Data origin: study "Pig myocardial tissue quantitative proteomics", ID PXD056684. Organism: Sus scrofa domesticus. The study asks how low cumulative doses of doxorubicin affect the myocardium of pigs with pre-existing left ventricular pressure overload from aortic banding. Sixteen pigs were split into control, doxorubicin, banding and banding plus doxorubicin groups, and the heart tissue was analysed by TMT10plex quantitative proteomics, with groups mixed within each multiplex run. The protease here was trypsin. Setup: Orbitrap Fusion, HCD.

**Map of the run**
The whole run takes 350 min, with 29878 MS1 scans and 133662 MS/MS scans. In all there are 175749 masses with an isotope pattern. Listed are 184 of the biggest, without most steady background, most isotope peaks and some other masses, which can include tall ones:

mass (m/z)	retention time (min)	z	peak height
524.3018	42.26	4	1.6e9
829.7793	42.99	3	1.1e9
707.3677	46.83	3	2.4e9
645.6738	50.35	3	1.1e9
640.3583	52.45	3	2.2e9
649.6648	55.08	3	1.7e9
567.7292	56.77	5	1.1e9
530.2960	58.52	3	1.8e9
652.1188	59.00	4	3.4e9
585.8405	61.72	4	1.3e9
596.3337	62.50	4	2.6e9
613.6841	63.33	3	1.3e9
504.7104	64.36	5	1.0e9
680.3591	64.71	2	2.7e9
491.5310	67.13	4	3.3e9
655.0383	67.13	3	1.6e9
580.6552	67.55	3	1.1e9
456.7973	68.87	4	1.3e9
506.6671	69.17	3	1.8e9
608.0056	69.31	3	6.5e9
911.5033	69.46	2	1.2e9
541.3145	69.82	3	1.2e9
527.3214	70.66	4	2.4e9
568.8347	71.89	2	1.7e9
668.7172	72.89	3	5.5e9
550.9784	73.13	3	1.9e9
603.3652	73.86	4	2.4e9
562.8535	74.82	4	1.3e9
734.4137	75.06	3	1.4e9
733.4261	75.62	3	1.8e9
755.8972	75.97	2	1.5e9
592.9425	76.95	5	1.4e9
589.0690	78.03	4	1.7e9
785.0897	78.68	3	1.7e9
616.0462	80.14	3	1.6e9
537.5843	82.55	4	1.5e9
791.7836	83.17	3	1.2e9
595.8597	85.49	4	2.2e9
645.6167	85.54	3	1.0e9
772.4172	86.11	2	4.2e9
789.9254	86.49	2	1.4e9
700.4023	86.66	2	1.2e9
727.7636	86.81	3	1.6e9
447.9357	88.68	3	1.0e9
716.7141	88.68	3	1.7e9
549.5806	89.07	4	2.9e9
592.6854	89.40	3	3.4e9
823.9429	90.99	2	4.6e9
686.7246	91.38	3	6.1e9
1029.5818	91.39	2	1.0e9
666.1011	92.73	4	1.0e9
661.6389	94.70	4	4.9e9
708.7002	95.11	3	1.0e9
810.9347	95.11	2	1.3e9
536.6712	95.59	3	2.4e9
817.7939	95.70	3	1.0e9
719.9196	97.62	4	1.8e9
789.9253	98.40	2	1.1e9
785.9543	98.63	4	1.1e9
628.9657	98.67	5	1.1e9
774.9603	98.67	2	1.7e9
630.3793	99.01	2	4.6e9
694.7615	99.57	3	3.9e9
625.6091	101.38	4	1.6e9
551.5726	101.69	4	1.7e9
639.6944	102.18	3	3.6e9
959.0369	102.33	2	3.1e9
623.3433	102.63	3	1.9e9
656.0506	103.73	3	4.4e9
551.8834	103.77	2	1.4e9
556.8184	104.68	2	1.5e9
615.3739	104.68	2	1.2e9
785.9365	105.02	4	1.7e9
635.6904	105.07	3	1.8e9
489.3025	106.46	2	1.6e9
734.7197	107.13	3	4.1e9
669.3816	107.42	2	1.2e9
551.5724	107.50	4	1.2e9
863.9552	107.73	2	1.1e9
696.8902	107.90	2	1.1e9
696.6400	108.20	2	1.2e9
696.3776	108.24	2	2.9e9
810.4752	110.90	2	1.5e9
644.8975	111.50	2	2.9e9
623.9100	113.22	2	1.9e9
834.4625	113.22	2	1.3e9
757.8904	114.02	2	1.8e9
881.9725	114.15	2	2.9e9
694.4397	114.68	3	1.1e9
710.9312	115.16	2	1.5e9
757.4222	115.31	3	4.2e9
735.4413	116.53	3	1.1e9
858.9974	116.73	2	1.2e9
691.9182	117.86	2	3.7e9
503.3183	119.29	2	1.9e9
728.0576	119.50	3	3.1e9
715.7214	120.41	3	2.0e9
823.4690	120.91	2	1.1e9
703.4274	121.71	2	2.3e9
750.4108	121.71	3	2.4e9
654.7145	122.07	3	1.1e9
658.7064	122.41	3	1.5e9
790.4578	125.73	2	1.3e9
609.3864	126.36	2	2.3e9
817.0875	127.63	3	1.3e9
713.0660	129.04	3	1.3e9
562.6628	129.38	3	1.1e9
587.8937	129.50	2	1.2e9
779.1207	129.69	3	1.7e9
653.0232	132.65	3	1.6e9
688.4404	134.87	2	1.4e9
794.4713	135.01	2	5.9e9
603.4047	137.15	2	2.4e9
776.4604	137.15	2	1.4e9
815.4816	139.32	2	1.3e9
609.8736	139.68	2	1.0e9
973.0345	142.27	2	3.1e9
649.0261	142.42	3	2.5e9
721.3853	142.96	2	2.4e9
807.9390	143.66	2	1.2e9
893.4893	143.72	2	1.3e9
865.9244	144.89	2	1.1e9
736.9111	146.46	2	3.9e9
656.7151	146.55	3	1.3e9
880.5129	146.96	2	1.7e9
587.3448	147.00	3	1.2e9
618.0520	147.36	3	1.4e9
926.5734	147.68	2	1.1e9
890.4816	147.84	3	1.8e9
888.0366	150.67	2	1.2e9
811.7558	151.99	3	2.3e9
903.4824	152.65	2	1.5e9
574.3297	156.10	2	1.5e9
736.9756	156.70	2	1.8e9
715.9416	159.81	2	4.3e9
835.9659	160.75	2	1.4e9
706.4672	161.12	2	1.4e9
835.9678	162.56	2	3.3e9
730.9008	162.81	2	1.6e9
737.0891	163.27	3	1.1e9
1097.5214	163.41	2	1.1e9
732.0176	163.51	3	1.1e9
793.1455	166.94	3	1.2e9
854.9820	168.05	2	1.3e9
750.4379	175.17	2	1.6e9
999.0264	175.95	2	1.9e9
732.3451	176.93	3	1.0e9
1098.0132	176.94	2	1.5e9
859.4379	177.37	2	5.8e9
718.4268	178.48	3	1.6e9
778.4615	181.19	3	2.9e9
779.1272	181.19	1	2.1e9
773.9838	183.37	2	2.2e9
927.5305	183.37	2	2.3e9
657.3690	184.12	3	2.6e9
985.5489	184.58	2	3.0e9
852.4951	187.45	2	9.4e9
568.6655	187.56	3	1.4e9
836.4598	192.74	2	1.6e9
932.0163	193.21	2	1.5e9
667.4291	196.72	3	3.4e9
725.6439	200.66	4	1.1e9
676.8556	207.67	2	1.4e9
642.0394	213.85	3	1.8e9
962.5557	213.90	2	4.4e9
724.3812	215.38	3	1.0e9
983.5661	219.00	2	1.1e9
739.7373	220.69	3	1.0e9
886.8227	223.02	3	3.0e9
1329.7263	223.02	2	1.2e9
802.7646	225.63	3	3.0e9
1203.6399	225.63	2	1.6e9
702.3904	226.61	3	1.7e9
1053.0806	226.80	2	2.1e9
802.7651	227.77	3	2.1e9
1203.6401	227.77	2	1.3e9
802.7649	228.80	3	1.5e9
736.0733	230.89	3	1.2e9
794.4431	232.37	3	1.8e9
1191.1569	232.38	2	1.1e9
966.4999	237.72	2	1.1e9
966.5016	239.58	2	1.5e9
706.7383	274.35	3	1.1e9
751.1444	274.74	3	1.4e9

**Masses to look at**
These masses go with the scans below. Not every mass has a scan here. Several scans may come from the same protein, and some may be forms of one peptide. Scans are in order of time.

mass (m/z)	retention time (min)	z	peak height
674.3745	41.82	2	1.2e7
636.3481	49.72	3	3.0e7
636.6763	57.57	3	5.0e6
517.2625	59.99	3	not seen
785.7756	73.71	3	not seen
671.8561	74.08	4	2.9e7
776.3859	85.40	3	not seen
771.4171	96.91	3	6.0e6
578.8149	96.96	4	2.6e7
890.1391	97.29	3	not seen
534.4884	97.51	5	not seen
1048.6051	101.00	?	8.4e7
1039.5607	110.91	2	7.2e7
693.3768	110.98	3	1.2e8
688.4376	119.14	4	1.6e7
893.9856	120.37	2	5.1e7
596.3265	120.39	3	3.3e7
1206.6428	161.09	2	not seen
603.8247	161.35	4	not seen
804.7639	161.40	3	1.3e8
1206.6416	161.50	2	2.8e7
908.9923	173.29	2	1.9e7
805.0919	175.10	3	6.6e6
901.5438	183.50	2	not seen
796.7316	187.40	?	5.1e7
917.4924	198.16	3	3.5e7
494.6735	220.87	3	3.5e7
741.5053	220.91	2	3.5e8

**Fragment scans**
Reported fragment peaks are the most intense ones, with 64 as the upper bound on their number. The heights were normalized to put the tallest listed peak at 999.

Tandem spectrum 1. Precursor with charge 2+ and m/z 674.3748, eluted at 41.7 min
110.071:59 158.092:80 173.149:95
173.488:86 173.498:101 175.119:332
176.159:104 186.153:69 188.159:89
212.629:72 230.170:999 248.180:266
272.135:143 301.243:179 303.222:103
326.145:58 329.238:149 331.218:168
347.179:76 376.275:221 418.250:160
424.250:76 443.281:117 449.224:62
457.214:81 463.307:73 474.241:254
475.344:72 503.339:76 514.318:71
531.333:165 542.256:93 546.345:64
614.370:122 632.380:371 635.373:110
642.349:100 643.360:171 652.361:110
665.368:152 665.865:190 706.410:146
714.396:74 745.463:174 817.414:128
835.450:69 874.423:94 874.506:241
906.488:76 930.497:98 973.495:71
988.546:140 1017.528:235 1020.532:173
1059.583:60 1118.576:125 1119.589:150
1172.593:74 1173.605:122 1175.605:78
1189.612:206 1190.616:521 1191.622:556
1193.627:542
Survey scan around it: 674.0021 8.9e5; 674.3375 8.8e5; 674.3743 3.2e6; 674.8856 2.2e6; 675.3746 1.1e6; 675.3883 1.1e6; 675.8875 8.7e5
Peptide call: (tmt)-TSLTIENANR
Confidence in the match: secure
From: Titin (A0A8D1CN76)
Peak assignments: 158.092 is y1-NH3 | 175.119 is y1 | 230.170 is tag ion | 272.135 is y2-NH3 | 303.222 is a1 | 331.218 is b1 | 418.250 is b2 | 457.214 is y4-NH3 | 474.241 is y4 | 503.339 is a3 | 531.333 is b3 | 614.370 is b4-H2O | 632.380 is b4 | 665.368 is parent-H2O++ | 665.865 is parent-NH3++ | 745.463 is b5 | 817.414 is y7 | 874.506 is b6 | 930.497 is y8 | 988.546 is b7 | 1017.528 is y9 | 1059.583 is b8
Likely interfering peptide: (tmt)-VNAEAC(cam)VK(tmt), charge 2, m/z 674.89; its peaks: 376.275 is y1 | 443.281 is b2 | 475.344 is y2 | 514.318 is b3 | 635.373 is y3 | 643.360 is b4 | 706.410 is y4 | 714.396 is b5 | 835.450 is y5 | 874.423 is b6 | 906.488 is y6 | 973.495 is b7 | 1020.532 is y7

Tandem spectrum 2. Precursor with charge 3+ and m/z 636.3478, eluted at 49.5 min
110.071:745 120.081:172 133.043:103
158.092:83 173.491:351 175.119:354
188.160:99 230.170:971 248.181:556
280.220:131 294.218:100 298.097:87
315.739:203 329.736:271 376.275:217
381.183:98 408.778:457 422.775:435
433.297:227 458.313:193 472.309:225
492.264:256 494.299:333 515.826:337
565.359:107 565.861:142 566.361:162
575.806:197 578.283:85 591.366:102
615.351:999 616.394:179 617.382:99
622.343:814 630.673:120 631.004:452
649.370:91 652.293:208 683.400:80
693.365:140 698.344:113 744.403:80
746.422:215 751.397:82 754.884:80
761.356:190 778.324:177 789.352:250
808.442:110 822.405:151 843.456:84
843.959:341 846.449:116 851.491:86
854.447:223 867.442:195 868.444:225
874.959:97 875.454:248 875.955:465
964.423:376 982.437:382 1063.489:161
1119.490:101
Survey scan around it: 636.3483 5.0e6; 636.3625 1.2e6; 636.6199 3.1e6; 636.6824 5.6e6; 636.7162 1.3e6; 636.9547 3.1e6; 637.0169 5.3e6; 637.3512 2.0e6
Peptide call: (tmt)-K(tmt)AWVSVTNNC(cam)NR
Confidence in the match: secure
From: Titin (A0A8D1CN76)
Peak assignments: 133.043 is immonium C(cam) | 158.092 is y1-NH3 | 175.119 is y1 | 230.170 is tag ion | 294.218 is b1++ | 329.736 is b2++ | 422.775 is b3++ | 472.309 is b4++ | 515.826 is b5++ | 565.359 is b6++ | 565.861 is b6++ isotope | 566.361 is b6++ 2nd isotope | 630.673 is parent-NH3+++ | 652.293 is y11-NH3++ | 778.324 is y6 | 964.423 is y8 | 1063.489 is y9

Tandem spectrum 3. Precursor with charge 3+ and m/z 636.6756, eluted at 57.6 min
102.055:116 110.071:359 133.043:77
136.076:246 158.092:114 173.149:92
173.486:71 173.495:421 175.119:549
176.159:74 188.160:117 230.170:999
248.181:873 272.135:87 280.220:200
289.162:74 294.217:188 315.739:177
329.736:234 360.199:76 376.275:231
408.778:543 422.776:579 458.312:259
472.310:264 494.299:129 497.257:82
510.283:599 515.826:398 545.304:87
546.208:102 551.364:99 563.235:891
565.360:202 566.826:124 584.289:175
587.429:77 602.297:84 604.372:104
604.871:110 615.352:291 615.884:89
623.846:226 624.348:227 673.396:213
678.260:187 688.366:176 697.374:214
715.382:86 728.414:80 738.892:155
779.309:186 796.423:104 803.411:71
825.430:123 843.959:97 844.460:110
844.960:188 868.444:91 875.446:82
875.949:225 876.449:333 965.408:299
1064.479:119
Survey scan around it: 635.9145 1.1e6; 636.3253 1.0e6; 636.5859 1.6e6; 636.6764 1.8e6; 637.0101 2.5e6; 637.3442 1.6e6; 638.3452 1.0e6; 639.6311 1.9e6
Compared with scan 2, this peptide measures about 0.98 Da heavier. Recurring here: that scan's b1++, b2++, b3++, b4++, b5++, b6++ and y1. Moved by the same mass: that scan's y6 to 779.309, y8 to 965.408, y9 to 1064.479.
Peptide call: (tmt)-K(tmt)AWVSVTN(deam)NC(cam)NR
Confidence in the match: secure
From: Titin (A0A8D1CN76)
Peak assignments: 133.043 is immonium C(cam) | 158.092 is y1-NH3 | 175.119 is y1 | 230.170 is tag ion | 272.135 is y2-NH3 | 289.162 is y2 | 294.217 is b1++ | 329.736 is b2++ | 422.776 is b3++ | 472.310 is b4++ | 515.826 is b5++ | 546.208 is y4-NH3 | 563.235 is y4 | 565.360 is b6++ | 587.429 is b1 | 615.884 is b7++ | 673.396 is b8++ | 678.260 is y5 | 779.309 is y6 | 965.408 is y8 | 1064.479 is y9

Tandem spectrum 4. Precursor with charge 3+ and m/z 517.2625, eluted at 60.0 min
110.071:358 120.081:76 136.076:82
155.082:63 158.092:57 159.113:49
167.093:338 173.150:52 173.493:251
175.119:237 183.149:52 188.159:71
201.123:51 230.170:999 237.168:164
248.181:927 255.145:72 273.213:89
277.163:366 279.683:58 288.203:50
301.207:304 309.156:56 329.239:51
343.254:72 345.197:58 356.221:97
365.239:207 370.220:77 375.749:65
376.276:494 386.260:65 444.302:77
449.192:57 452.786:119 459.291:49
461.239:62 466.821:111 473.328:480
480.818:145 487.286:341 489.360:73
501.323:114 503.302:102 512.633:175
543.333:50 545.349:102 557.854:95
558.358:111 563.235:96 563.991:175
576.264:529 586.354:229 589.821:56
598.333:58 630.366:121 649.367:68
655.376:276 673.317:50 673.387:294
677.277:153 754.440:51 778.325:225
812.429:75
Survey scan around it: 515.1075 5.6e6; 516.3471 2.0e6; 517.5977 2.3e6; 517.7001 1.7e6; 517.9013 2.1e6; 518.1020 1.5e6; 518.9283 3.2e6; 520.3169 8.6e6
Peptide call: (tmt)-AWVSVTNNC(cam)NR
Confidence in the match: secure
From: Titin (A0A8D1CN76)
Peak assignments: 158.092 is y1-NH3 | 175.119 is y1 | 230.170 is tag ion | 273.213 is a1 | 301.207 is b1 | 449.192 is y3 | 459.291 is a2 | 487.286 is b2 | 558.358 is a3 | 563.235 is y4 | 586.354 is b3 | 655.376 is b4-H2O | 673.387 is b4 | 677.277 is y5 | 754.440 is b5-H2O | 778.325 is y6

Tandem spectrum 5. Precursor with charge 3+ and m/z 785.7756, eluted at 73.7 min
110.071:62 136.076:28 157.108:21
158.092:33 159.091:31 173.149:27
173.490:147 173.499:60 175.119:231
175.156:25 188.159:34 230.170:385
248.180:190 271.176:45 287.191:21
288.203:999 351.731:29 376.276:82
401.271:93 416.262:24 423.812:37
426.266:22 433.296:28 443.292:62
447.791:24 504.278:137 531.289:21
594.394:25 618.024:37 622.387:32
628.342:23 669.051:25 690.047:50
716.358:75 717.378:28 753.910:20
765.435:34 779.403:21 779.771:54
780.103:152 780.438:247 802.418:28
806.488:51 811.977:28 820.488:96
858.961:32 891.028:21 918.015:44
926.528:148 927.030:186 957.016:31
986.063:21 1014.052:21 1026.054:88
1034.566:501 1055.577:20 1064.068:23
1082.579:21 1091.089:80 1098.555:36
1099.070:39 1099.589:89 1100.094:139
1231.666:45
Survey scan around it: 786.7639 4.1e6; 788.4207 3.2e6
Peptide call: (tmt)-GRPVPSVSWSK(tmt)PDTDLR
Confidence in the match: secure
From: Titin (A0A8D1CN76)
Peak assignments: 157.108 is y1-H2O | 158.092 is y1-NH3 | 159.091 is immonium W | 175.119 is y1 | 230.170 is tag ion | 271.176 is y2-NH3 | 287.191 is b1 | 288.203 is y2 | 426.266 is b2-NH3 | 443.292 is b2 | 504.278 is y4 | 622.387 is b4-NH3 | 716.358 is y6 | 717.378 is y10++ | 779.771 is parent-H2O+++ | 780.103 is parent-NH3+++ | 780.438 is parent-NH3+++ isotope | 811.977 is b11-NH3++ | 820.488 is b11++ | 858.961 is y13++ | 918.015 is b13-NH3++ | 926.528 is b13++ | 927.030 is b13++ isotope | 957.016 is y15++ | 1026.054 is b15-NH3++ | 1034.566 is b15++

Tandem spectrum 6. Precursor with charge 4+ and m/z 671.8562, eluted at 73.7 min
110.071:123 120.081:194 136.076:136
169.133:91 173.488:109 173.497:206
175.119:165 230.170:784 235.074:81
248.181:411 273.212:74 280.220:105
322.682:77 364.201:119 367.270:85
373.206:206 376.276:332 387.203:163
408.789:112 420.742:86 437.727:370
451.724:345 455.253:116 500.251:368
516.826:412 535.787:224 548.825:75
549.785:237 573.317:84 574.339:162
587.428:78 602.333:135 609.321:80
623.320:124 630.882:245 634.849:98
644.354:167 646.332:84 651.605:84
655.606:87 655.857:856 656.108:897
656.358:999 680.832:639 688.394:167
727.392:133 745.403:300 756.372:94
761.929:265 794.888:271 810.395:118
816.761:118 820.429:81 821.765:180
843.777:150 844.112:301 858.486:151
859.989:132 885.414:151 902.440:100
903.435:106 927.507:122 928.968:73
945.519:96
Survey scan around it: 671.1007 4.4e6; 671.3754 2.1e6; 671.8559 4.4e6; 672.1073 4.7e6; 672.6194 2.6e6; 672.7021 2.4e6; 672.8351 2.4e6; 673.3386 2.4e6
Peptide call: (tmt)-EREEEPVFDLDSEM(ox)K(tmt)K(tmt)
Confidence in the match: secure
From: Titin (A0A8D1CN76)
Peak assignments: 120.081 is immonium F | 230.170 is tag ion | 322.682 is b3++ | 367.270 is y2++ | 376.276 is y1 | 387.203 is b4++ | 451.724 is b5++ | 500.251 is b6++ | 516.826 is y5-CH4SO++ | 548.825 is y5++ | 549.785 is b7++ | 623.320 is b8++ | 644.354 is b3 | 655.857 is parent-CH4SO++++ | 656.108 is parent-CH4SO++++ isotope | 656.358 is parent-CH4SO++++ 2nd isotope | 680.832 is b9++ | 756.372 is b4-NH3 | 794.888 is b11++ | 885.414 is b5-NH3 | 902.440 is b5 | 903.435 is b5 isotope

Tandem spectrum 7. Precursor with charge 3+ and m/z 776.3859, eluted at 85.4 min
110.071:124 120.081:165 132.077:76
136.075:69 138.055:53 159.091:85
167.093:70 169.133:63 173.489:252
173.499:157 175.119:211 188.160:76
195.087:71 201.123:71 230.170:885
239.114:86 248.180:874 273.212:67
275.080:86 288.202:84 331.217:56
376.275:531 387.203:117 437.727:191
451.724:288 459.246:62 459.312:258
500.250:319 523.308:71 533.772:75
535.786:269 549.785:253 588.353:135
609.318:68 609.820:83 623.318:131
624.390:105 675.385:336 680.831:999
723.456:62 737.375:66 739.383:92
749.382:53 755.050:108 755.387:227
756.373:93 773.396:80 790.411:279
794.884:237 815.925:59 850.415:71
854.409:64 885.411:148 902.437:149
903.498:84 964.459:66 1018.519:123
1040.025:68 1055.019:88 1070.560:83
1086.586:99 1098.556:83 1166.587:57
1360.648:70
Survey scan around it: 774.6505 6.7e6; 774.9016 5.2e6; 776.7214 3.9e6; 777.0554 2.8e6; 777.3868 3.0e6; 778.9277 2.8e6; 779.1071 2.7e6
Compared with scan 6, the neutral mass is about 357.26 Da lighter. The peaks in common include that scan's b5, b5++, b6++, b7++, b8++, b9++, b11++ and y1.
Peptide call: (tmt)-EREEEPVFDLDSEM(ox)K(tmt)
Confidence in the match: secure
From: Titin (A0A8D1CN76)
Peak assignments: 120.081 is immonium F | 230.170 is tag ion | 331.217 is a1 | 376.275 is y1 | 387.203 is b4++ | 451.724 is b5++ | 459.312 is y2-CH4SO | 500.250 is b6++ | 523.308 is y2 | 549.785 is b7++ | 588.353 is y3-CH4SO | 623.318 is b8++ | 675.385 is y4-CH4SO | 680.831 is b9++ | 737.375 is b10++ | 739.383 is y4 | 755.050 is parent-CH4SO+++ | 755.387 is b4-H2O | 756.373 is b4-NH3 | 773.396 is b4 | 790.411 is y5-CH4SO | 794.884 is b11++ | 854.409 is y5 | 885.411 is b5-NH3 | 902.437 is b5 | 903.498 is y6-CH4SO | 1018.519 is y7-CH4SO | 1070.560 is a7 | 1098.556 is b7 | 1360.648 is b9

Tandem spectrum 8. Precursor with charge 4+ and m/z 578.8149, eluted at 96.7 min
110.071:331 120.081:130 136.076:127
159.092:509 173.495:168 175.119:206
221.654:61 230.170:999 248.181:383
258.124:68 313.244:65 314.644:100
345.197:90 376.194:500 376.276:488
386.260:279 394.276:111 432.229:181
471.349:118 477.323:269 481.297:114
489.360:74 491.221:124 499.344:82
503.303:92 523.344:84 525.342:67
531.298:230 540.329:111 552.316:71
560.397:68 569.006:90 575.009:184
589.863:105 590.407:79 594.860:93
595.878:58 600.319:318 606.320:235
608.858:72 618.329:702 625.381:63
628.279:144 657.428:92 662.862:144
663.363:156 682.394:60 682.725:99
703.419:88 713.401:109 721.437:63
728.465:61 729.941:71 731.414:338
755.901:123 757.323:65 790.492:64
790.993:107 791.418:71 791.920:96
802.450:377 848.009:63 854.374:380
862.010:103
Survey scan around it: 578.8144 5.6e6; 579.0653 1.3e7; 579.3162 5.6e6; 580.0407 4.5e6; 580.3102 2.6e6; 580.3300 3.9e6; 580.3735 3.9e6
Peptide call: (tmt)-DSVSLAWLK(tmt)PEHDGGSR
Confidence in the match: secure
From: Titin (A0A8D1CN76)
Peak assignments: 110.071 is immonium H | 159.092 is immonium W | 175.119 is y1 | 230.170 is tag ion | 258.124 is internal-AW | 314.644 is y6++ | 345.197 is b1 | 376.194 is y4 | 432.229 is b2 | 471.349 is internal-LK(tmt) | 491.221 is y5 | 503.303 is a3 | 531.298 is b3 | 600.319 is b4-H2O | 606.320 is y9++ | 618.329 is b4 | 628.279 is y6 | 657.428 is internal-WLK(tmt) | 662.862 is y10++ | 663.363 is y10++ isotope | 703.419 is a5 | 713.401 is b5-H2O | 728.465 is internal-AWLK(tmt) | 729.941 is b9++ | 731.414 is b5 | 755.901 is y11++ | 757.323 is y7 | 791.418 is y12++ | 791.920 is y12++ isotope | 802.450 is b6 | 854.374 is y8

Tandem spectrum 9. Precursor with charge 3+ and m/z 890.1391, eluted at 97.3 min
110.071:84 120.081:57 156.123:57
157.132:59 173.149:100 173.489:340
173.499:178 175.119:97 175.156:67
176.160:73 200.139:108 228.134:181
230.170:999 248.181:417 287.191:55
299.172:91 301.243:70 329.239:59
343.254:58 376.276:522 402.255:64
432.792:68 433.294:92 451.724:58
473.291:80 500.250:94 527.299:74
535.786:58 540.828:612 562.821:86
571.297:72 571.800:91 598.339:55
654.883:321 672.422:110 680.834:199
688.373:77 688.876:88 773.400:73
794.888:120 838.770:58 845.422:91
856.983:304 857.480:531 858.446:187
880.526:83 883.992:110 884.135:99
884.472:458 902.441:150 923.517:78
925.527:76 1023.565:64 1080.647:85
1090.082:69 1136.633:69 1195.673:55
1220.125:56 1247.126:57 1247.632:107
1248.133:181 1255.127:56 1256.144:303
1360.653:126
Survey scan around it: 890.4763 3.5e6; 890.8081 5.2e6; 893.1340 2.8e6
Against scan 6, the neutral mass is about 16.00 Da lighter. The peaks in common include that scan's b5, b5++, b6++, b9++, b11++ and y1. Shifted by that mass, divided by the ion's charge: scan 6's y5++ to 540.828.
Peptide call: (tmt)-EREEEPVFDLDSEMK(tmt)K(tmt)
Confidence in the match: secure
From: Titin (A0A8D1CN76)
Peak assignments: 120.081 is immonium F | 230.170 is tag ion | 376.276 is y1 | 432.792 is y3++ | 451.724 is b5++ | 500.250 is b6++ | 540.828 is y5++ | 598.339 is y6++ | 654.883 is y7++ | 680.834 is b9++ | 773.400 is b4 | 794.888 is b11++ | 883.992 is y11++ | 884.135 is parent-H2O+++ | 884.472 is parent-NH3+++ | 902.441 is b5 | 1080.647 is y5 | 1195.673 is y6 | 1360.653 is b9

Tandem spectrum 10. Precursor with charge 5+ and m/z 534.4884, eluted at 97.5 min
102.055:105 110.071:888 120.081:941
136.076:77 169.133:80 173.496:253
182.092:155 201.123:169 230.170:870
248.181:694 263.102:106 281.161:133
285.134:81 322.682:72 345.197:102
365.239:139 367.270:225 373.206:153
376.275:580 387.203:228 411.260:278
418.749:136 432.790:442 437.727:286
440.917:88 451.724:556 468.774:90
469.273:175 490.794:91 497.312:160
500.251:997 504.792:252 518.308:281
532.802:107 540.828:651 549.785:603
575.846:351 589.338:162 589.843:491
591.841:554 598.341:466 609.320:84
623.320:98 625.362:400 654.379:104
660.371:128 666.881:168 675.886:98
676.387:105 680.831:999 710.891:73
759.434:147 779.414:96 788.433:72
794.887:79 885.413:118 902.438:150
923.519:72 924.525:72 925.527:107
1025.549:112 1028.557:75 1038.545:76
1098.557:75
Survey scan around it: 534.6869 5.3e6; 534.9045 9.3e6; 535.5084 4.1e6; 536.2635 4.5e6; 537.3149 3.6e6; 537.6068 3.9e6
Same neutral mass as scan 9, at another charge and at about the same time. The peaks in common include scan 9's b5++, b6++, b9++, b11++, y1, y3++, y5++ and y6++.
Peptide call: (tmt)-EREEEPVFDLDSEMK(tmt)K(tmt)
Confidence in the match: secure
From: Titin (A0A8D1CN76)
Peak assignments: 102.055 is immonium E | 120.081 is immonium F | 230.170 is tag ion | 263.102 is internal-FD | 322.682 is b3++ | 367.270 is y2++ | 376.275 is y1 | 387.203 is b4++ | 432.790 is y3++ | 451.724 is b5++ | 497.312 is y4++ | 500.251 is b6++ | 540.828 is y5++ | 549.785 is b7++ | 589.338 is y6-H2O++ | 598.341 is y6++ | 623.320 is b8++ | 680.831 is b9++ | 794.887 is b11++ | 885.413 is b5-NH3 | 902.438 is b5 | 1098.557 is b7

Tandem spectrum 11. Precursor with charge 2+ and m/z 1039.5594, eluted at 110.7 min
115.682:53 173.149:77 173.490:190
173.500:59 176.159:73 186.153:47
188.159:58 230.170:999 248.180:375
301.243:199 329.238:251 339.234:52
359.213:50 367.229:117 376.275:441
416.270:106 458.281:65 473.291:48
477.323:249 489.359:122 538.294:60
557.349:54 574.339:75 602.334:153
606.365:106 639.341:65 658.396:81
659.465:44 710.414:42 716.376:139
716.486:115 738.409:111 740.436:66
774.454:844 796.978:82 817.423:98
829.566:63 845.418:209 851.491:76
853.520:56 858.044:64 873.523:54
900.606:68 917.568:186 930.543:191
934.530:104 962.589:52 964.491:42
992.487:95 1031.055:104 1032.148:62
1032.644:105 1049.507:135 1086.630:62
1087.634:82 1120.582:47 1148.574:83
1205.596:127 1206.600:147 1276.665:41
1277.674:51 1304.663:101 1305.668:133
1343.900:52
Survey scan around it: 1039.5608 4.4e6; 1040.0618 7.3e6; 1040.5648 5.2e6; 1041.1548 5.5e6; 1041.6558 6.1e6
Peptide call: (tmt)-VSGENEFGVGVPAETK(tmt)
Confidence in the match: secure
From: Titin (A0A8D1CN76)
Peak assignments: 230.170 is tag ion | 301.243 is a1 | 329.238 is b1 | 376.275 is y1 | 416.270 is b2 | 473.291 is b3 | 477.323 is y2 | 574.339 is a4 | 602.334 is b4 | 606.365 is y3 | 716.376 is b5 | 774.454 is y5 | 817.423 is a6 | 845.418 is b6 | 873.523 is y6 | 930.543 is y7 | 964.491 is a7 | 992.487 is b7 | 1031.055 is parent-NH3++ | 1049.507 is b8 | 1086.630 is y9 | 1087.634 is y9 isotope | 1120.582 is a9 | 1148.574 is b9 | 1205.596 is b10 | 1206.600 is b10 isotope | 1276.665 is a11 | 1277.674 is a11 isotope | 1304.663 is b11 | 1305.668 is b11 isotope

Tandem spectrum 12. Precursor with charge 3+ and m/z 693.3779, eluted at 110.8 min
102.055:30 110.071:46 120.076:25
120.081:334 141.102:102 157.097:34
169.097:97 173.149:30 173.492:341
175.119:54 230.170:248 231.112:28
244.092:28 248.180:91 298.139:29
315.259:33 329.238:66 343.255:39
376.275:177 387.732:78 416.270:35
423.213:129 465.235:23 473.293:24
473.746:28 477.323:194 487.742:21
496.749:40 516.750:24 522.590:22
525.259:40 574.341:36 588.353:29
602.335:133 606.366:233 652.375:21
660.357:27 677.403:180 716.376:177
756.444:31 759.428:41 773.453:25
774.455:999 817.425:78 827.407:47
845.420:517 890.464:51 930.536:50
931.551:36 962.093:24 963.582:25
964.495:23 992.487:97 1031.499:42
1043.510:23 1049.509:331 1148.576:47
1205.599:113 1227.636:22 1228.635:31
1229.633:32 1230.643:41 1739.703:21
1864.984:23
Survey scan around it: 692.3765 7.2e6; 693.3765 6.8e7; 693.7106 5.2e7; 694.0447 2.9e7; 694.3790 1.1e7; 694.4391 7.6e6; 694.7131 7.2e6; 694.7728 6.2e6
The same neutral mass as scan 11, at another charge and at about the same time. The peaks in common include scan 11's b8, b9, b10, y1, y2, y3, y5 and y7.
Peptide call: (tmt)-VSGENEFGVGVPAETK(tmt)
Confidence in the match: secure
From: Titin (A0A8D1CN76)
Peak assignments: 102.055 is immonium E | 120.081 is immonium F | 141.102 is internal-PA-CO | 157.097 is internal-GV | 169.097 is internal-PA | 230.170 is tag ion | 244.092 is internal-EN | 298.139 is internal-PAE | 329.238 is b1 | 376.275 is y1 | 387.732 is y5++ | 416.270 is b2 | 473.293 is b3 | 477.323 is y2 | 574.341 is a4 | 588.353 is y3-H2O | 602.335 is b4 | 606.366 is y3 | 677.403 is y4 | 716.376 is b5 | 756.444 is y5-H2O | 774.455 is y5 | 817.425 is a6 | 827.407 is b6-H2O | 845.420 is b6 | 930.536 is y7 | 964.495 is a7 | 992.487 is b7 | 1031.499 is b8-H2O | 1049.509 is b8 | 1148.576 is b9 | 1205.599 is b10

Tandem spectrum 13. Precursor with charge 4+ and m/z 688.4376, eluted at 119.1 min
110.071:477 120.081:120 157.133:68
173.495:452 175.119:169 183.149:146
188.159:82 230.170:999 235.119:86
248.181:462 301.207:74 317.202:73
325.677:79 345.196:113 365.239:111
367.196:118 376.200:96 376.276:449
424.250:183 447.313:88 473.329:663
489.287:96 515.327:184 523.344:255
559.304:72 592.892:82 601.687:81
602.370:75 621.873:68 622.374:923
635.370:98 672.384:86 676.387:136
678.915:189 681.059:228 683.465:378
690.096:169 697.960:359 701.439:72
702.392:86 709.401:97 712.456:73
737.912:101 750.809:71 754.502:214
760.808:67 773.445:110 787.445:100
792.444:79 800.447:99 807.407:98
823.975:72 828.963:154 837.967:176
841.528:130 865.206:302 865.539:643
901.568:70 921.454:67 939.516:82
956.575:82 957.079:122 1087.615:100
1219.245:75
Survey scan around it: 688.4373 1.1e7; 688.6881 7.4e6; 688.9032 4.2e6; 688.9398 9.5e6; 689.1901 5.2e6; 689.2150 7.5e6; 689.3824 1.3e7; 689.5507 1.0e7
Peptide call: (tmt)-AGSNLK(tmt)VDIPISGK(tmt)PLPK(tmt)
Confidence in the match: secure
From: Titin (A0A8D1CN76)
Peak assignments: 230.170 is tag ion | 301.207 is b1 | 376.276 is y1 | 473.329 is y2 | 515.327 is b6++ | 559.304 is b4 | 592.892 is y7++ | 622.374 is b8++ | 672.384 is b5 | 678.915 is b9++ | 683.465 is y4 | 690.096 is b14+++ | 697.960 is y9++ | 712.456 is internal-PISGK(tmt) | 754.502 is y10++

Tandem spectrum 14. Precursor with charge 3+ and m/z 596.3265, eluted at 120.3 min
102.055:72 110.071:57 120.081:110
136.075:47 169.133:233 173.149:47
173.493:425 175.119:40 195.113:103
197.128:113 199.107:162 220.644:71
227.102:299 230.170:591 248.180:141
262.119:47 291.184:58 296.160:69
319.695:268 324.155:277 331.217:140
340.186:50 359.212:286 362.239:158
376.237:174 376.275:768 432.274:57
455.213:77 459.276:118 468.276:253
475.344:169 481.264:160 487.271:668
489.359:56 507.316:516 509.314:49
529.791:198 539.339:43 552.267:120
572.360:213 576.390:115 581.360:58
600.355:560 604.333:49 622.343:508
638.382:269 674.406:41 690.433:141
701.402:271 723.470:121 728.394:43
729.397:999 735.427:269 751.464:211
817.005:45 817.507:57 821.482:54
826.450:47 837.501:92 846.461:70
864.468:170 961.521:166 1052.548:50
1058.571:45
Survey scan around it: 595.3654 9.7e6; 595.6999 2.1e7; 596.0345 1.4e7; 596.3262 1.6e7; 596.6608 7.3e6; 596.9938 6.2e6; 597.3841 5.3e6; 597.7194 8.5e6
Peptide call: (tmt)-EQLEPPEIDMK(tmt)
Confidence in the match: secure
From: Titin (A0A8D1CN76)
Peak assignments: 102.055 is immonium E | 195.113 is internal-PP | 199.107 is internal-EP-CO | 227.102 is internal-EP | 230.170 is tag ion | 324.155 is internal-EPP | 331.217 is a1 | 340.186 is internal-LEP | 359.212 is b1 | 376.275 is y1 | 455.213 is internal-PEID | 459.276 is a2 | 481.264 is y6++ | 487.271 is b2 | 507.316 is y2 | 529.791 is y7++ | 552.267 is internal-PPEID | 572.360 is a3 | 600.355 is b3 | 604.333 is y3-H2O | 622.343 is y3 | 701.402 is a4 | 729.397 is b4 | 735.427 is y4 | 826.450 is b5 | 846.461 is y5-H2O | 864.468 is y5 | 961.521 is y6 | 1052.548 is b7 | 1058.571 is y7
Likely interfering peptide: (tmt)-THLGLPVFNTVK(tmt), charge 3, m/z 595.37; its peaks: 468.276 is b2 | 475.344 is y2 | 576.390 is y3 | 581.360 is b3 | 638.382 is b4 | 690.433 is y4 | 751.464 is b5 | 837.501 is y5

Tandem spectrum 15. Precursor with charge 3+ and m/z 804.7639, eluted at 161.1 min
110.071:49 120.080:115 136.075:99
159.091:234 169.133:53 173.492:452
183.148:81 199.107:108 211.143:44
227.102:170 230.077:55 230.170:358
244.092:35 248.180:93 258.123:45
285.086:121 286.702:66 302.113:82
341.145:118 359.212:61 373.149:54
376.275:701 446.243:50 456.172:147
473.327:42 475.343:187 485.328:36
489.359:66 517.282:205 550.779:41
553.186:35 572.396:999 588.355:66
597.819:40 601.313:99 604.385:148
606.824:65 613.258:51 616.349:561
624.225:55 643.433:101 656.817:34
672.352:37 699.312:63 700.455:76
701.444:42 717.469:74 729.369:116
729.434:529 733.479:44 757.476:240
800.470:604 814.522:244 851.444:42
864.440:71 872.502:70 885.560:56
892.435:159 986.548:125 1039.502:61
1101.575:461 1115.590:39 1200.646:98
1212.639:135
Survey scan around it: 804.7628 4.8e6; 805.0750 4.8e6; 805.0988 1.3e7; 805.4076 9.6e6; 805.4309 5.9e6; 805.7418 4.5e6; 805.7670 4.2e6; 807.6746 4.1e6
Peptide call: (tmt)-ESAVLAWDVPENDGGAPVK(tmt)
Confidence in the match: secure
From: Titin (A0A8D1CN76)
Peak assignments: 159.091 is immonium W | 199.107 is internal-PE-CO | 227.102 is internal-PE | 230.077 is internal-ND | 230.170 is tag ion | 244.092 is internal-EN | 258.123 is internal-AW | 286.702 is y3++ | 302.113 is internal-WD | 341.145 is internal-PEN | 359.212 is b1 | 373.149 is internal-AWD | 376.275 is y1 | 446.243 is b2 | 456.172 is internal-PEND | 475.343 is y2 | 517.282 is b3 | 572.396 is y3 | 588.355 is a4 | 597.819 is y10-H2O++ | 606.824 is y10++ | 616.349 is b4 | 643.433 is y4 | 700.455 is y5 | 729.434 is b5 | 757.476 is y6 | 800.470 is b6 | 872.502 is y7 | 986.548 is b7 | 1101.575 is b8 | 1115.590 is y9 | 1200.646 is b9 | 1212.639 is y10

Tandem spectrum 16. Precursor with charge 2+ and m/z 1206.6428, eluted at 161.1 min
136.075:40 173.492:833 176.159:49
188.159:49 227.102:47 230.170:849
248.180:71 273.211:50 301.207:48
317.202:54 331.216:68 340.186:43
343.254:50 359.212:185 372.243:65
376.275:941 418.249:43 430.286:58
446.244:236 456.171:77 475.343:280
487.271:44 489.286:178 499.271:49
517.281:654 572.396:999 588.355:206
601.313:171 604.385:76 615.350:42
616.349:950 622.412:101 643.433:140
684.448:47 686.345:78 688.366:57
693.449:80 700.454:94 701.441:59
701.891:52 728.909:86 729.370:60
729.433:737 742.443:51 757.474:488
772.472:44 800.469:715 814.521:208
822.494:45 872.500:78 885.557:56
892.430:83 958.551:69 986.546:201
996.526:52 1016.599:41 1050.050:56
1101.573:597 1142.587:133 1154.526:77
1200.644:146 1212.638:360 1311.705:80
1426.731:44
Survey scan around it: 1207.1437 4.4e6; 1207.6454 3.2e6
The same neutral mass as scan 15, at another charge and at about the same time. Recurring here: that scan's y1, y2, y3, y4, y5, y6, y7 and y10.
Peptide call: (tmt)-ESAVLAWDVPENDGGAPVK(tmt)
Confidence in the match: secure
From: Titin (A0A8D1CN76)
Peak assignments: 227.102 is internal-PE | 230.170 is tag ion | 331.216 is a1 | 359.212 is b1 | 376.275 is y1 | 418.249 is a2 | 446.244 is b2 | 456.171 is internal-PEND | 475.343 is y2 | 489.286 is a3 | 499.271 is b3-H2O | 517.281 is b3 | 572.396 is y3 | 588.355 is a4 | 616.349 is b4 | 643.433 is y4 | 700.454 is y5 | 701.441 is a5 | 729.433 is b5 | 757.474 is y6 | 772.472 is a6 | 800.469 is b6 | 872.500 is y7 | 958.551 is a7 | 986.546 is b7 | 1101.573 is b8 | 1200.644 is b9 | 1212.638 is y10 | 1311.705 is y11 | 1426.731 is b11

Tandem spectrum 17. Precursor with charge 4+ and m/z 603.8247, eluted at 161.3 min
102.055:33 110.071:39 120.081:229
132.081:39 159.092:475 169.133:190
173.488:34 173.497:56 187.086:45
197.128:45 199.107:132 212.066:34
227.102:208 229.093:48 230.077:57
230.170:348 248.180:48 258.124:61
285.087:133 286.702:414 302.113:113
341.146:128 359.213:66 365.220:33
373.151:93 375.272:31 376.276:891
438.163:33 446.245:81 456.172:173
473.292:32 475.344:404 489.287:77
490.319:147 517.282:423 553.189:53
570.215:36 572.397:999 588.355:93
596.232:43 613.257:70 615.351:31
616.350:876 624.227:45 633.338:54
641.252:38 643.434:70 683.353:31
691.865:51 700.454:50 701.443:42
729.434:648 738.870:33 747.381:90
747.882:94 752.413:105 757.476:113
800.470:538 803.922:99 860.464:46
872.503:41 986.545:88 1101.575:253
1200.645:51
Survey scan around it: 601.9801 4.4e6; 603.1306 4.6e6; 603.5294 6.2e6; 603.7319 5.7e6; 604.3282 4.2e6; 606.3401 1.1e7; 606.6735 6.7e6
Same neutral mass as scan 15, at another charge and at about the same time. The peaks in common include scan 15's y1, y2, y3, y3++, y4, y5, y6 and y7.
Peptide call: (tmt)-ESAVLAWDVPENDGGAPVK(tmt)
Confidence in the match: secure
From: Titin (A0A8D1CN76)
Peak assignments: 102.055 is immonium E | 159.092 is immonium W | 169.133 is internal-VP-CO | 197.128 is internal-VP | 199.107 is internal-PE-CO | 227.102 is internal-PE | 230.077 is internal-ND | 230.170 is tag ion | 258.124 is internal-AW | 286.702 is y3++ | 302.113 is internal-WD | 341.146 is internal-PEN | 359.213 is b1 | 373.151 is internal-AWD | 376.276 is y1 | 446.245 is b2 | 456.172 is internal-PEND | 475.344 is y2 | 489.287 is a3 | 517.282 is b3 | 570.215 is internal-PENDGG | 572.397 is y3 | 588.355 is a4 | 616.350 is b4 | 643.434 is y4 | 700.454 is y5 | 701.443 is a5 | 729.434 is b5 | 757.476 is y6 | 800.470 is b6 | 872.503 is y7 | 986.545 is b7 | 1101.575 is b8 | 1200.645 is b9

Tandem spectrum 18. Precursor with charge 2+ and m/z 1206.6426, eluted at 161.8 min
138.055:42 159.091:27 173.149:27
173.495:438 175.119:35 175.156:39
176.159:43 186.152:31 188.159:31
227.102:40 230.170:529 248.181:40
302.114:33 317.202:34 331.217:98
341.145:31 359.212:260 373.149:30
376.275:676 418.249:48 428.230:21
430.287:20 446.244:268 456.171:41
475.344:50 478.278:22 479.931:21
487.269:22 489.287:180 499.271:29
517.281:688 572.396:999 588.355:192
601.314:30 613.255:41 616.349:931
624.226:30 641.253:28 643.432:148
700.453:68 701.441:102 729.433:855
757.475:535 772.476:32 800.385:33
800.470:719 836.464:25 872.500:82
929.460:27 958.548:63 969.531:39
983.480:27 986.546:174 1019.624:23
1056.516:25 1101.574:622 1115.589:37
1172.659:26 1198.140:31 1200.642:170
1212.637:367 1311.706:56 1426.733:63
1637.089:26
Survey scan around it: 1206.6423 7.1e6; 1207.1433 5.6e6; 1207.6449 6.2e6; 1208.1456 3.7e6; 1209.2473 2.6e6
The same precursor as scan 16. The peaks in common include that scan's y2, y3, y4, y5, y6, y7, y10 and y11.
Peptide call: (tmt)-ESAVLAWDVPENDGGAPVK(tmt)
Confidence in the match: secure
From: Titin (A0A8D1CN76)
Peak assignments: 159.091 is immonium W | 227.102 is internal-PE | 230.170 is tag ion | 302.114 is internal-WD | 331.217 is a1 | 341.145 is internal-PEN | 359.212 is b1 | 373.149 is internal-AWD | 376.275 is y1 | 418.249 is a2 | 428.230 is b2-H2O | 446.244 is b2 | 456.171 is internal-PEND | 475.344 is y2 | 489.287 is a3 | 499.271 is b3-H2O | 517.281 is b3 | 572.396 is y3 | 588.355 is a4 | 616.349 is b4 | 643.432 is y4 | 700.453 is y5 | 701.441 is a5 | 729.433 is b5 | 757.475 is y6 | 772.476 is a6 | 800.470 is b6 | 872.500 is y7 | 958.548 is a7 | 986.546 is b7 | 1101.574 is b8 | 1115.589 is y9 | 1200.642 is b9 | 1212.637 is y10 | 1311.706 is y11 | 1426.733 is b11

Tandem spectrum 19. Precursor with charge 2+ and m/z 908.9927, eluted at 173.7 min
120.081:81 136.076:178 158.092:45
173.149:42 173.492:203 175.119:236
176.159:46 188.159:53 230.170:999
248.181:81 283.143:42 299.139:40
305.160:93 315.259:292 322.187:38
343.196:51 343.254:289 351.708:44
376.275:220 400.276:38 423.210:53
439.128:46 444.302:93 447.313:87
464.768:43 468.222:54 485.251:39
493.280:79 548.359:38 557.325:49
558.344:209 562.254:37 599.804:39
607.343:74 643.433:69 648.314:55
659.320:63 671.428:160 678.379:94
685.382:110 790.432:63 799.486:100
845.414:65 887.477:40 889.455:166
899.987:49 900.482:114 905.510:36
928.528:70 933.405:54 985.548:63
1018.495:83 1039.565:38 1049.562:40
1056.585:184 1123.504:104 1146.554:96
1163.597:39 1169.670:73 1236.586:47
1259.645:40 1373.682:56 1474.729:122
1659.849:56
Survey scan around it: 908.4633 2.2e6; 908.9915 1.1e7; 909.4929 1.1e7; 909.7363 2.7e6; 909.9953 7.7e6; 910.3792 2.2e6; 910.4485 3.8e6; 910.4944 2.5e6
Peptide call: (tmt)-ITNLQEGAIYYFR
Confidence in the match: secure
From: Titin (A0A8D1CN76)
Peak assignments: 120.081 is immonium F | 136.076 is immonium Y | 158.092 is y1-NH3 | 175.119 is y1 | 230.170 is tag ion | 305.160 is y2-NH3 | 315.259 is a1 | 322.187 is y2 | 343.254 is b1 | 444.302 is b2 | 468.222 is y3-NH3 | 485.251 is y3 | 558.344 is b3 | 643.433 is a4 | 648.314 is y4 | 671.428 is b4 | 799.486 is b5 | 889.455 is y7 | 899.987 is parent-H2O++ | 900.482 is parent-NH3++ | 928.528 is b6 | 985.548 is b7 | 1018.495 is y8 | 1039.565 is b8-NH3 | 1056.585 is b8 | 1146.554 is y9 | 1169.670 is b9 | 1259.645 is y10 | 1373.682 is y11 | 1474.729 is y12

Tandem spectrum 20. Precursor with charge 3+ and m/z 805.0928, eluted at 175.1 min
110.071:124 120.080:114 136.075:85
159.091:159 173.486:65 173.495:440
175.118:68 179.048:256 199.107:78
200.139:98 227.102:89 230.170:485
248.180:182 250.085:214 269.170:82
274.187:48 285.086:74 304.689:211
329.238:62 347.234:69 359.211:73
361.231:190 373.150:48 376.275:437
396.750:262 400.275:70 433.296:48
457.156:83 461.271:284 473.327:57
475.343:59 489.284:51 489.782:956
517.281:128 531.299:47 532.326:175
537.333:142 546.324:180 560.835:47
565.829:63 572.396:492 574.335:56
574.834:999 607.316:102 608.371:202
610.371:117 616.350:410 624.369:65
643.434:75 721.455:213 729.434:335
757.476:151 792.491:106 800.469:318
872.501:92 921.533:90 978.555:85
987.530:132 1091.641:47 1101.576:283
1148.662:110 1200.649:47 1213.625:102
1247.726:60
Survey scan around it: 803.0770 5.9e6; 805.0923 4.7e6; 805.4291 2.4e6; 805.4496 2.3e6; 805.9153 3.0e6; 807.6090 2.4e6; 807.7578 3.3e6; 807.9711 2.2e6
Relative to scan 16, this peptide measures about 0.99 Da heavier. Recurring here: scan 16's b8, b9, y1, y2, y3, y4, y6 and y7. Moved by the same mass: that scan's y10 to 1213.625.
Peptide call: (tmt)-ESAVLAWDVPEN(deam)DGGAPVK(tmt)
Confidence in the match: secure
From: Titin (A0A8D1CN76)
Peak assignments: 159.091 is immonium W | 230.170 is tag ion | 359.211 is b1 | 373.150 is internal-AWD | 376.275 is y1 | 457.156 is internal-PEN(deam)D | 475.343 is y2 | 489.284 is a3 | 517.281 is b3 | 572.396 is y3 | 607.316 is y10++ | 616.350 is b4 | 643.434 is y4 | 729.434 is b5 | 757.476 is y6 | 800.469 is b6 | 872.501 is y7 | 987.530 is y8 | 1101.576 is b8 | 1200.649 is b9 | 1213.625 is y10

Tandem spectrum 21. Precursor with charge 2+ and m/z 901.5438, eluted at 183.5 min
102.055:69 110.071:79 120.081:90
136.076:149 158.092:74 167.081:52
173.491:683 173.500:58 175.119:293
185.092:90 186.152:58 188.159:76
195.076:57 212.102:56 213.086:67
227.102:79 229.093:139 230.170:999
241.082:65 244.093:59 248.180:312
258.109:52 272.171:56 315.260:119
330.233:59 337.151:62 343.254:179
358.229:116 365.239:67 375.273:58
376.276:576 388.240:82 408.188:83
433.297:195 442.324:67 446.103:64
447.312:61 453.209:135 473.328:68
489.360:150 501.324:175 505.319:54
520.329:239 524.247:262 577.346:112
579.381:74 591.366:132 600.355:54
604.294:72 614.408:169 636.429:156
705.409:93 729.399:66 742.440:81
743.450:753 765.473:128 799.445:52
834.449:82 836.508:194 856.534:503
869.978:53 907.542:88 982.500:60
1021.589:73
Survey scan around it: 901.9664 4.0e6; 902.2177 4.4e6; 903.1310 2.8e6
Peptide call: (tmt)-IVHYVIETLEK(tmt)
Confidence in the match: probable
From: Titin (A0A8D1CN76)
Peak assignments: 102.055 is immonium E | 110.071 is immonium H | 136.076 is immonium Y | 230.170 is tag ion | 315.260 is a1 | 343.254 is b1 | 376.276 is y1 | 442.324 is b2 | 505.319 is y2 | 579.381 is b3 | 742.440 is b4

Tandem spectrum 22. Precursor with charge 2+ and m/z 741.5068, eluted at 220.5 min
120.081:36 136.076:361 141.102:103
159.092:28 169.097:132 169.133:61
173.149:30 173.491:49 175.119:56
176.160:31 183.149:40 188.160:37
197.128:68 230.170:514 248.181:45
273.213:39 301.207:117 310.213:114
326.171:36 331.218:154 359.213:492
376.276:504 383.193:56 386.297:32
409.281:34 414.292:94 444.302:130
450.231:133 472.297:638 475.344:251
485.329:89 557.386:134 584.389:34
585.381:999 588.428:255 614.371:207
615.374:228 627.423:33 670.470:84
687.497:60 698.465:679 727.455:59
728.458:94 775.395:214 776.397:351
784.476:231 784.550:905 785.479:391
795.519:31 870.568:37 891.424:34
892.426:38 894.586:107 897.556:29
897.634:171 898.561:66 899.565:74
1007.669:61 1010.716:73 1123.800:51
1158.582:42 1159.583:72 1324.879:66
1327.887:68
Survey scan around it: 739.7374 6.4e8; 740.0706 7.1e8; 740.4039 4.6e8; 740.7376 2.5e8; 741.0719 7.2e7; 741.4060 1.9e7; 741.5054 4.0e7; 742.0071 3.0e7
Peptide call: (tmt)-ELLLPVLVK(tmt)
Confidence in the match: secure
From: Titin (A0A8D1CN76)
Peak assignments: 169.133 is internal-PV-CO | 197.128 is internal-PV | 230.170 is tag ion | 310.213 is internal-LPV | 331.218 is a1 | 359.213 is b1 | 376.276 is y1 | 409.281 is internal-PVLV | 444.302 is a2 | 472.297 is b2 | 475.344 is y2 | 557.386 is a3 | 585.381 is b3 | 588.428 is y3 | 670.470 is y4-NH3 | 687.497 is y4 | 698.465 is b4 | 784.550 is y5 | 795.519 is b5 | 894.586 is b6 | 897.634 is y6 | 1007.669 is b7 | 1010.716 is y7 | 1123.800 is y8

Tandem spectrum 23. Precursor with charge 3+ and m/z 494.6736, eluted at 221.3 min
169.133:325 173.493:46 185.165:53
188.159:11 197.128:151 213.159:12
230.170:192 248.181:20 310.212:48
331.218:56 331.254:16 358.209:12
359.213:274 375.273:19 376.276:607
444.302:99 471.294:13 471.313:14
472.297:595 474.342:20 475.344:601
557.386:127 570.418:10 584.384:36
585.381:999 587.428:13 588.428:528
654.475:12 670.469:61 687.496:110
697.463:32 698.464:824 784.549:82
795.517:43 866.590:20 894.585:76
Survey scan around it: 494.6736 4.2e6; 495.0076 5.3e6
Same neutral mass as scan 22, at another charge. Recurring here: scan 22's b4, b5, b6, y1, y2, y3, y4 and y5.
Peptide call: (tmt)-ELLLPVLVK(tmt)
Confidence in the match: secure
From: Titin (A0A8D1CN76)
Peak assignments: 169.133 is internal-PV-CO | 185.165 is internal-VL-CO | 197.128 is internal-PV | 213.159 is internal-VL | 230.170 is tag ion | 310.212 is internal-LPV | 331.218 is a1 | 359.213 is b1 | 375.273 is y8+++ | 376.276 is y1 | 444.302 is a2 | 472.297 is b2 | 475.344 is y2 | 557.386 is a3 | 570.418 is y3-H2O | 585.381 is b3 | 588.428 is y3 | 670.469 is y4-NH3 | 687.496 is y4 | 698.464 is b4 | 784.549 is y5 | 795.517 is b5 | 866.590 is a6 | 894.585 is b6

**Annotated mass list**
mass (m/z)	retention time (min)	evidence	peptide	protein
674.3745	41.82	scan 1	(tmt)-TSLTIENANR	Titin (A0A8D1CN76)
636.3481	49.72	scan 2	(tmt)-K(tmt)AWVSVTNNC(cam)NR	Titin (A0A8D1CN76)
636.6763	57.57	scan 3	(tmt)-K(tmt)AWVSVTN(deam)NC(cam)NR	Titin (A0A8D1CN76)
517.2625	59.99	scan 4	(tmt)-AWVSVTNNC(cam)NR	Titin (A0A8D1CN76)
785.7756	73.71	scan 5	(tmt)-GRPVPSVSWSK(tmt)PDTDLR	Titin (A0A8D1CN76)
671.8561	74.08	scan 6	(tmt)-EREEEPVFDLDSEM(ox)K(tmt)K(tmt)	Titin (A0A8D1CN76)
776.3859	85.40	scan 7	(tmt)-EREEEPVFDLDSEM(ox)K(tmt)	Titin (A0A8D1CN76)
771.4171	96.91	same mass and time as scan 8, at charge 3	(tmt)-DSVSLAWLK(tmt)PEHDGGSR	Titin (A0A8D1CN76)
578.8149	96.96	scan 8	(tmt)-DSVSLAWLK(tmt)PEHDGGSR	Titin (A0A8D1CN76)
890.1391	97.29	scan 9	(tmt)-EREEEPVFDLDSEMK(tmt)K(tmt)	Titin (A0A8D1CN76)
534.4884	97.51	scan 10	(tmt)-EREEEPVFDLDSEMK(tmt)K(tmt)	Titin (A0A8D1CN76)
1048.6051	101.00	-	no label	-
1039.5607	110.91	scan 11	(tmt)-VSGENEFGVGVPAETK(tmt)	Titin (A0A8D1CN76)
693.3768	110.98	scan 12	(tmt)-VSGENEFGVGVPAETK(tmt)	Titin (A0A8D1CN76)
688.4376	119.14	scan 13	(tmt)-AGSNLK(tmt)VDIPISGK(tmt)PLPK(tmt)	Titin (A0A8D1CN76)
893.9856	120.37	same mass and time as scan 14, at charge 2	(tmt)-EQLEPPEIDMK(tmt)	Titin (A0A8D1CN76)
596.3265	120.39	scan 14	(tmt)-EQLEPPEIDMK(tmt)	Titin (A0A8D1CN76)
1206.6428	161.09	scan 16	(tmt)-ESAVLAWDVPENDGGAPVK(tmt)	Titin (A0A8D1CN76)
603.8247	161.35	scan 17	(tmt)-ESAVLAWDVPENDGGAPVK(tmt)	Titin (A0A8D1CN76)
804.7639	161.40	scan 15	(tmt)-ESAVLAWDVPENDGGAPVK(tmt)	Titin (A0A8D1CN76)
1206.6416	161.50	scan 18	(tmt)-ESAVLAWDVPENDGGAPVK(tmt)	Titin (A0A8D1CN76)
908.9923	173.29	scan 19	(tmt)-ITNLQEGAIYYFR	Titin (A0A8D1CN76)
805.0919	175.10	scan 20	(tmt)-ESAVLAWDVPEN(deam)DGGAPVK(tmt)	Titin (A0A8D1CN76)
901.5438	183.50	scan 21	(tmt)-IVHYVIETLEK(tmt)	Titin (A0A8D1CN76)
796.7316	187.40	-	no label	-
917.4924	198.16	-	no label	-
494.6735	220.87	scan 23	(tmt)-ELLLPVLVK(tmt)	Titin (A0A8D1CN76)
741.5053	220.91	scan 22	(tmt)-ELLLPVLVK(tmt)	Titin (A0A8D1CN76)

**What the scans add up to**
- Scans 1, 2, 3, 4, 5, 6, 7, 8, 9, 10, 11, 12, 13, 14, 15, 16, 17, 18, 19, 20, 21, 22 and 23: 14 peptides of Titin (A0A8D1CN76). These scans cover residues 19776-19791, 19809-19825, 19837-19846, 19889-19907, 19919-19930, 19935-19963, 19986-20013, 20057-20076 and 20087-20104 of its 27023 residues.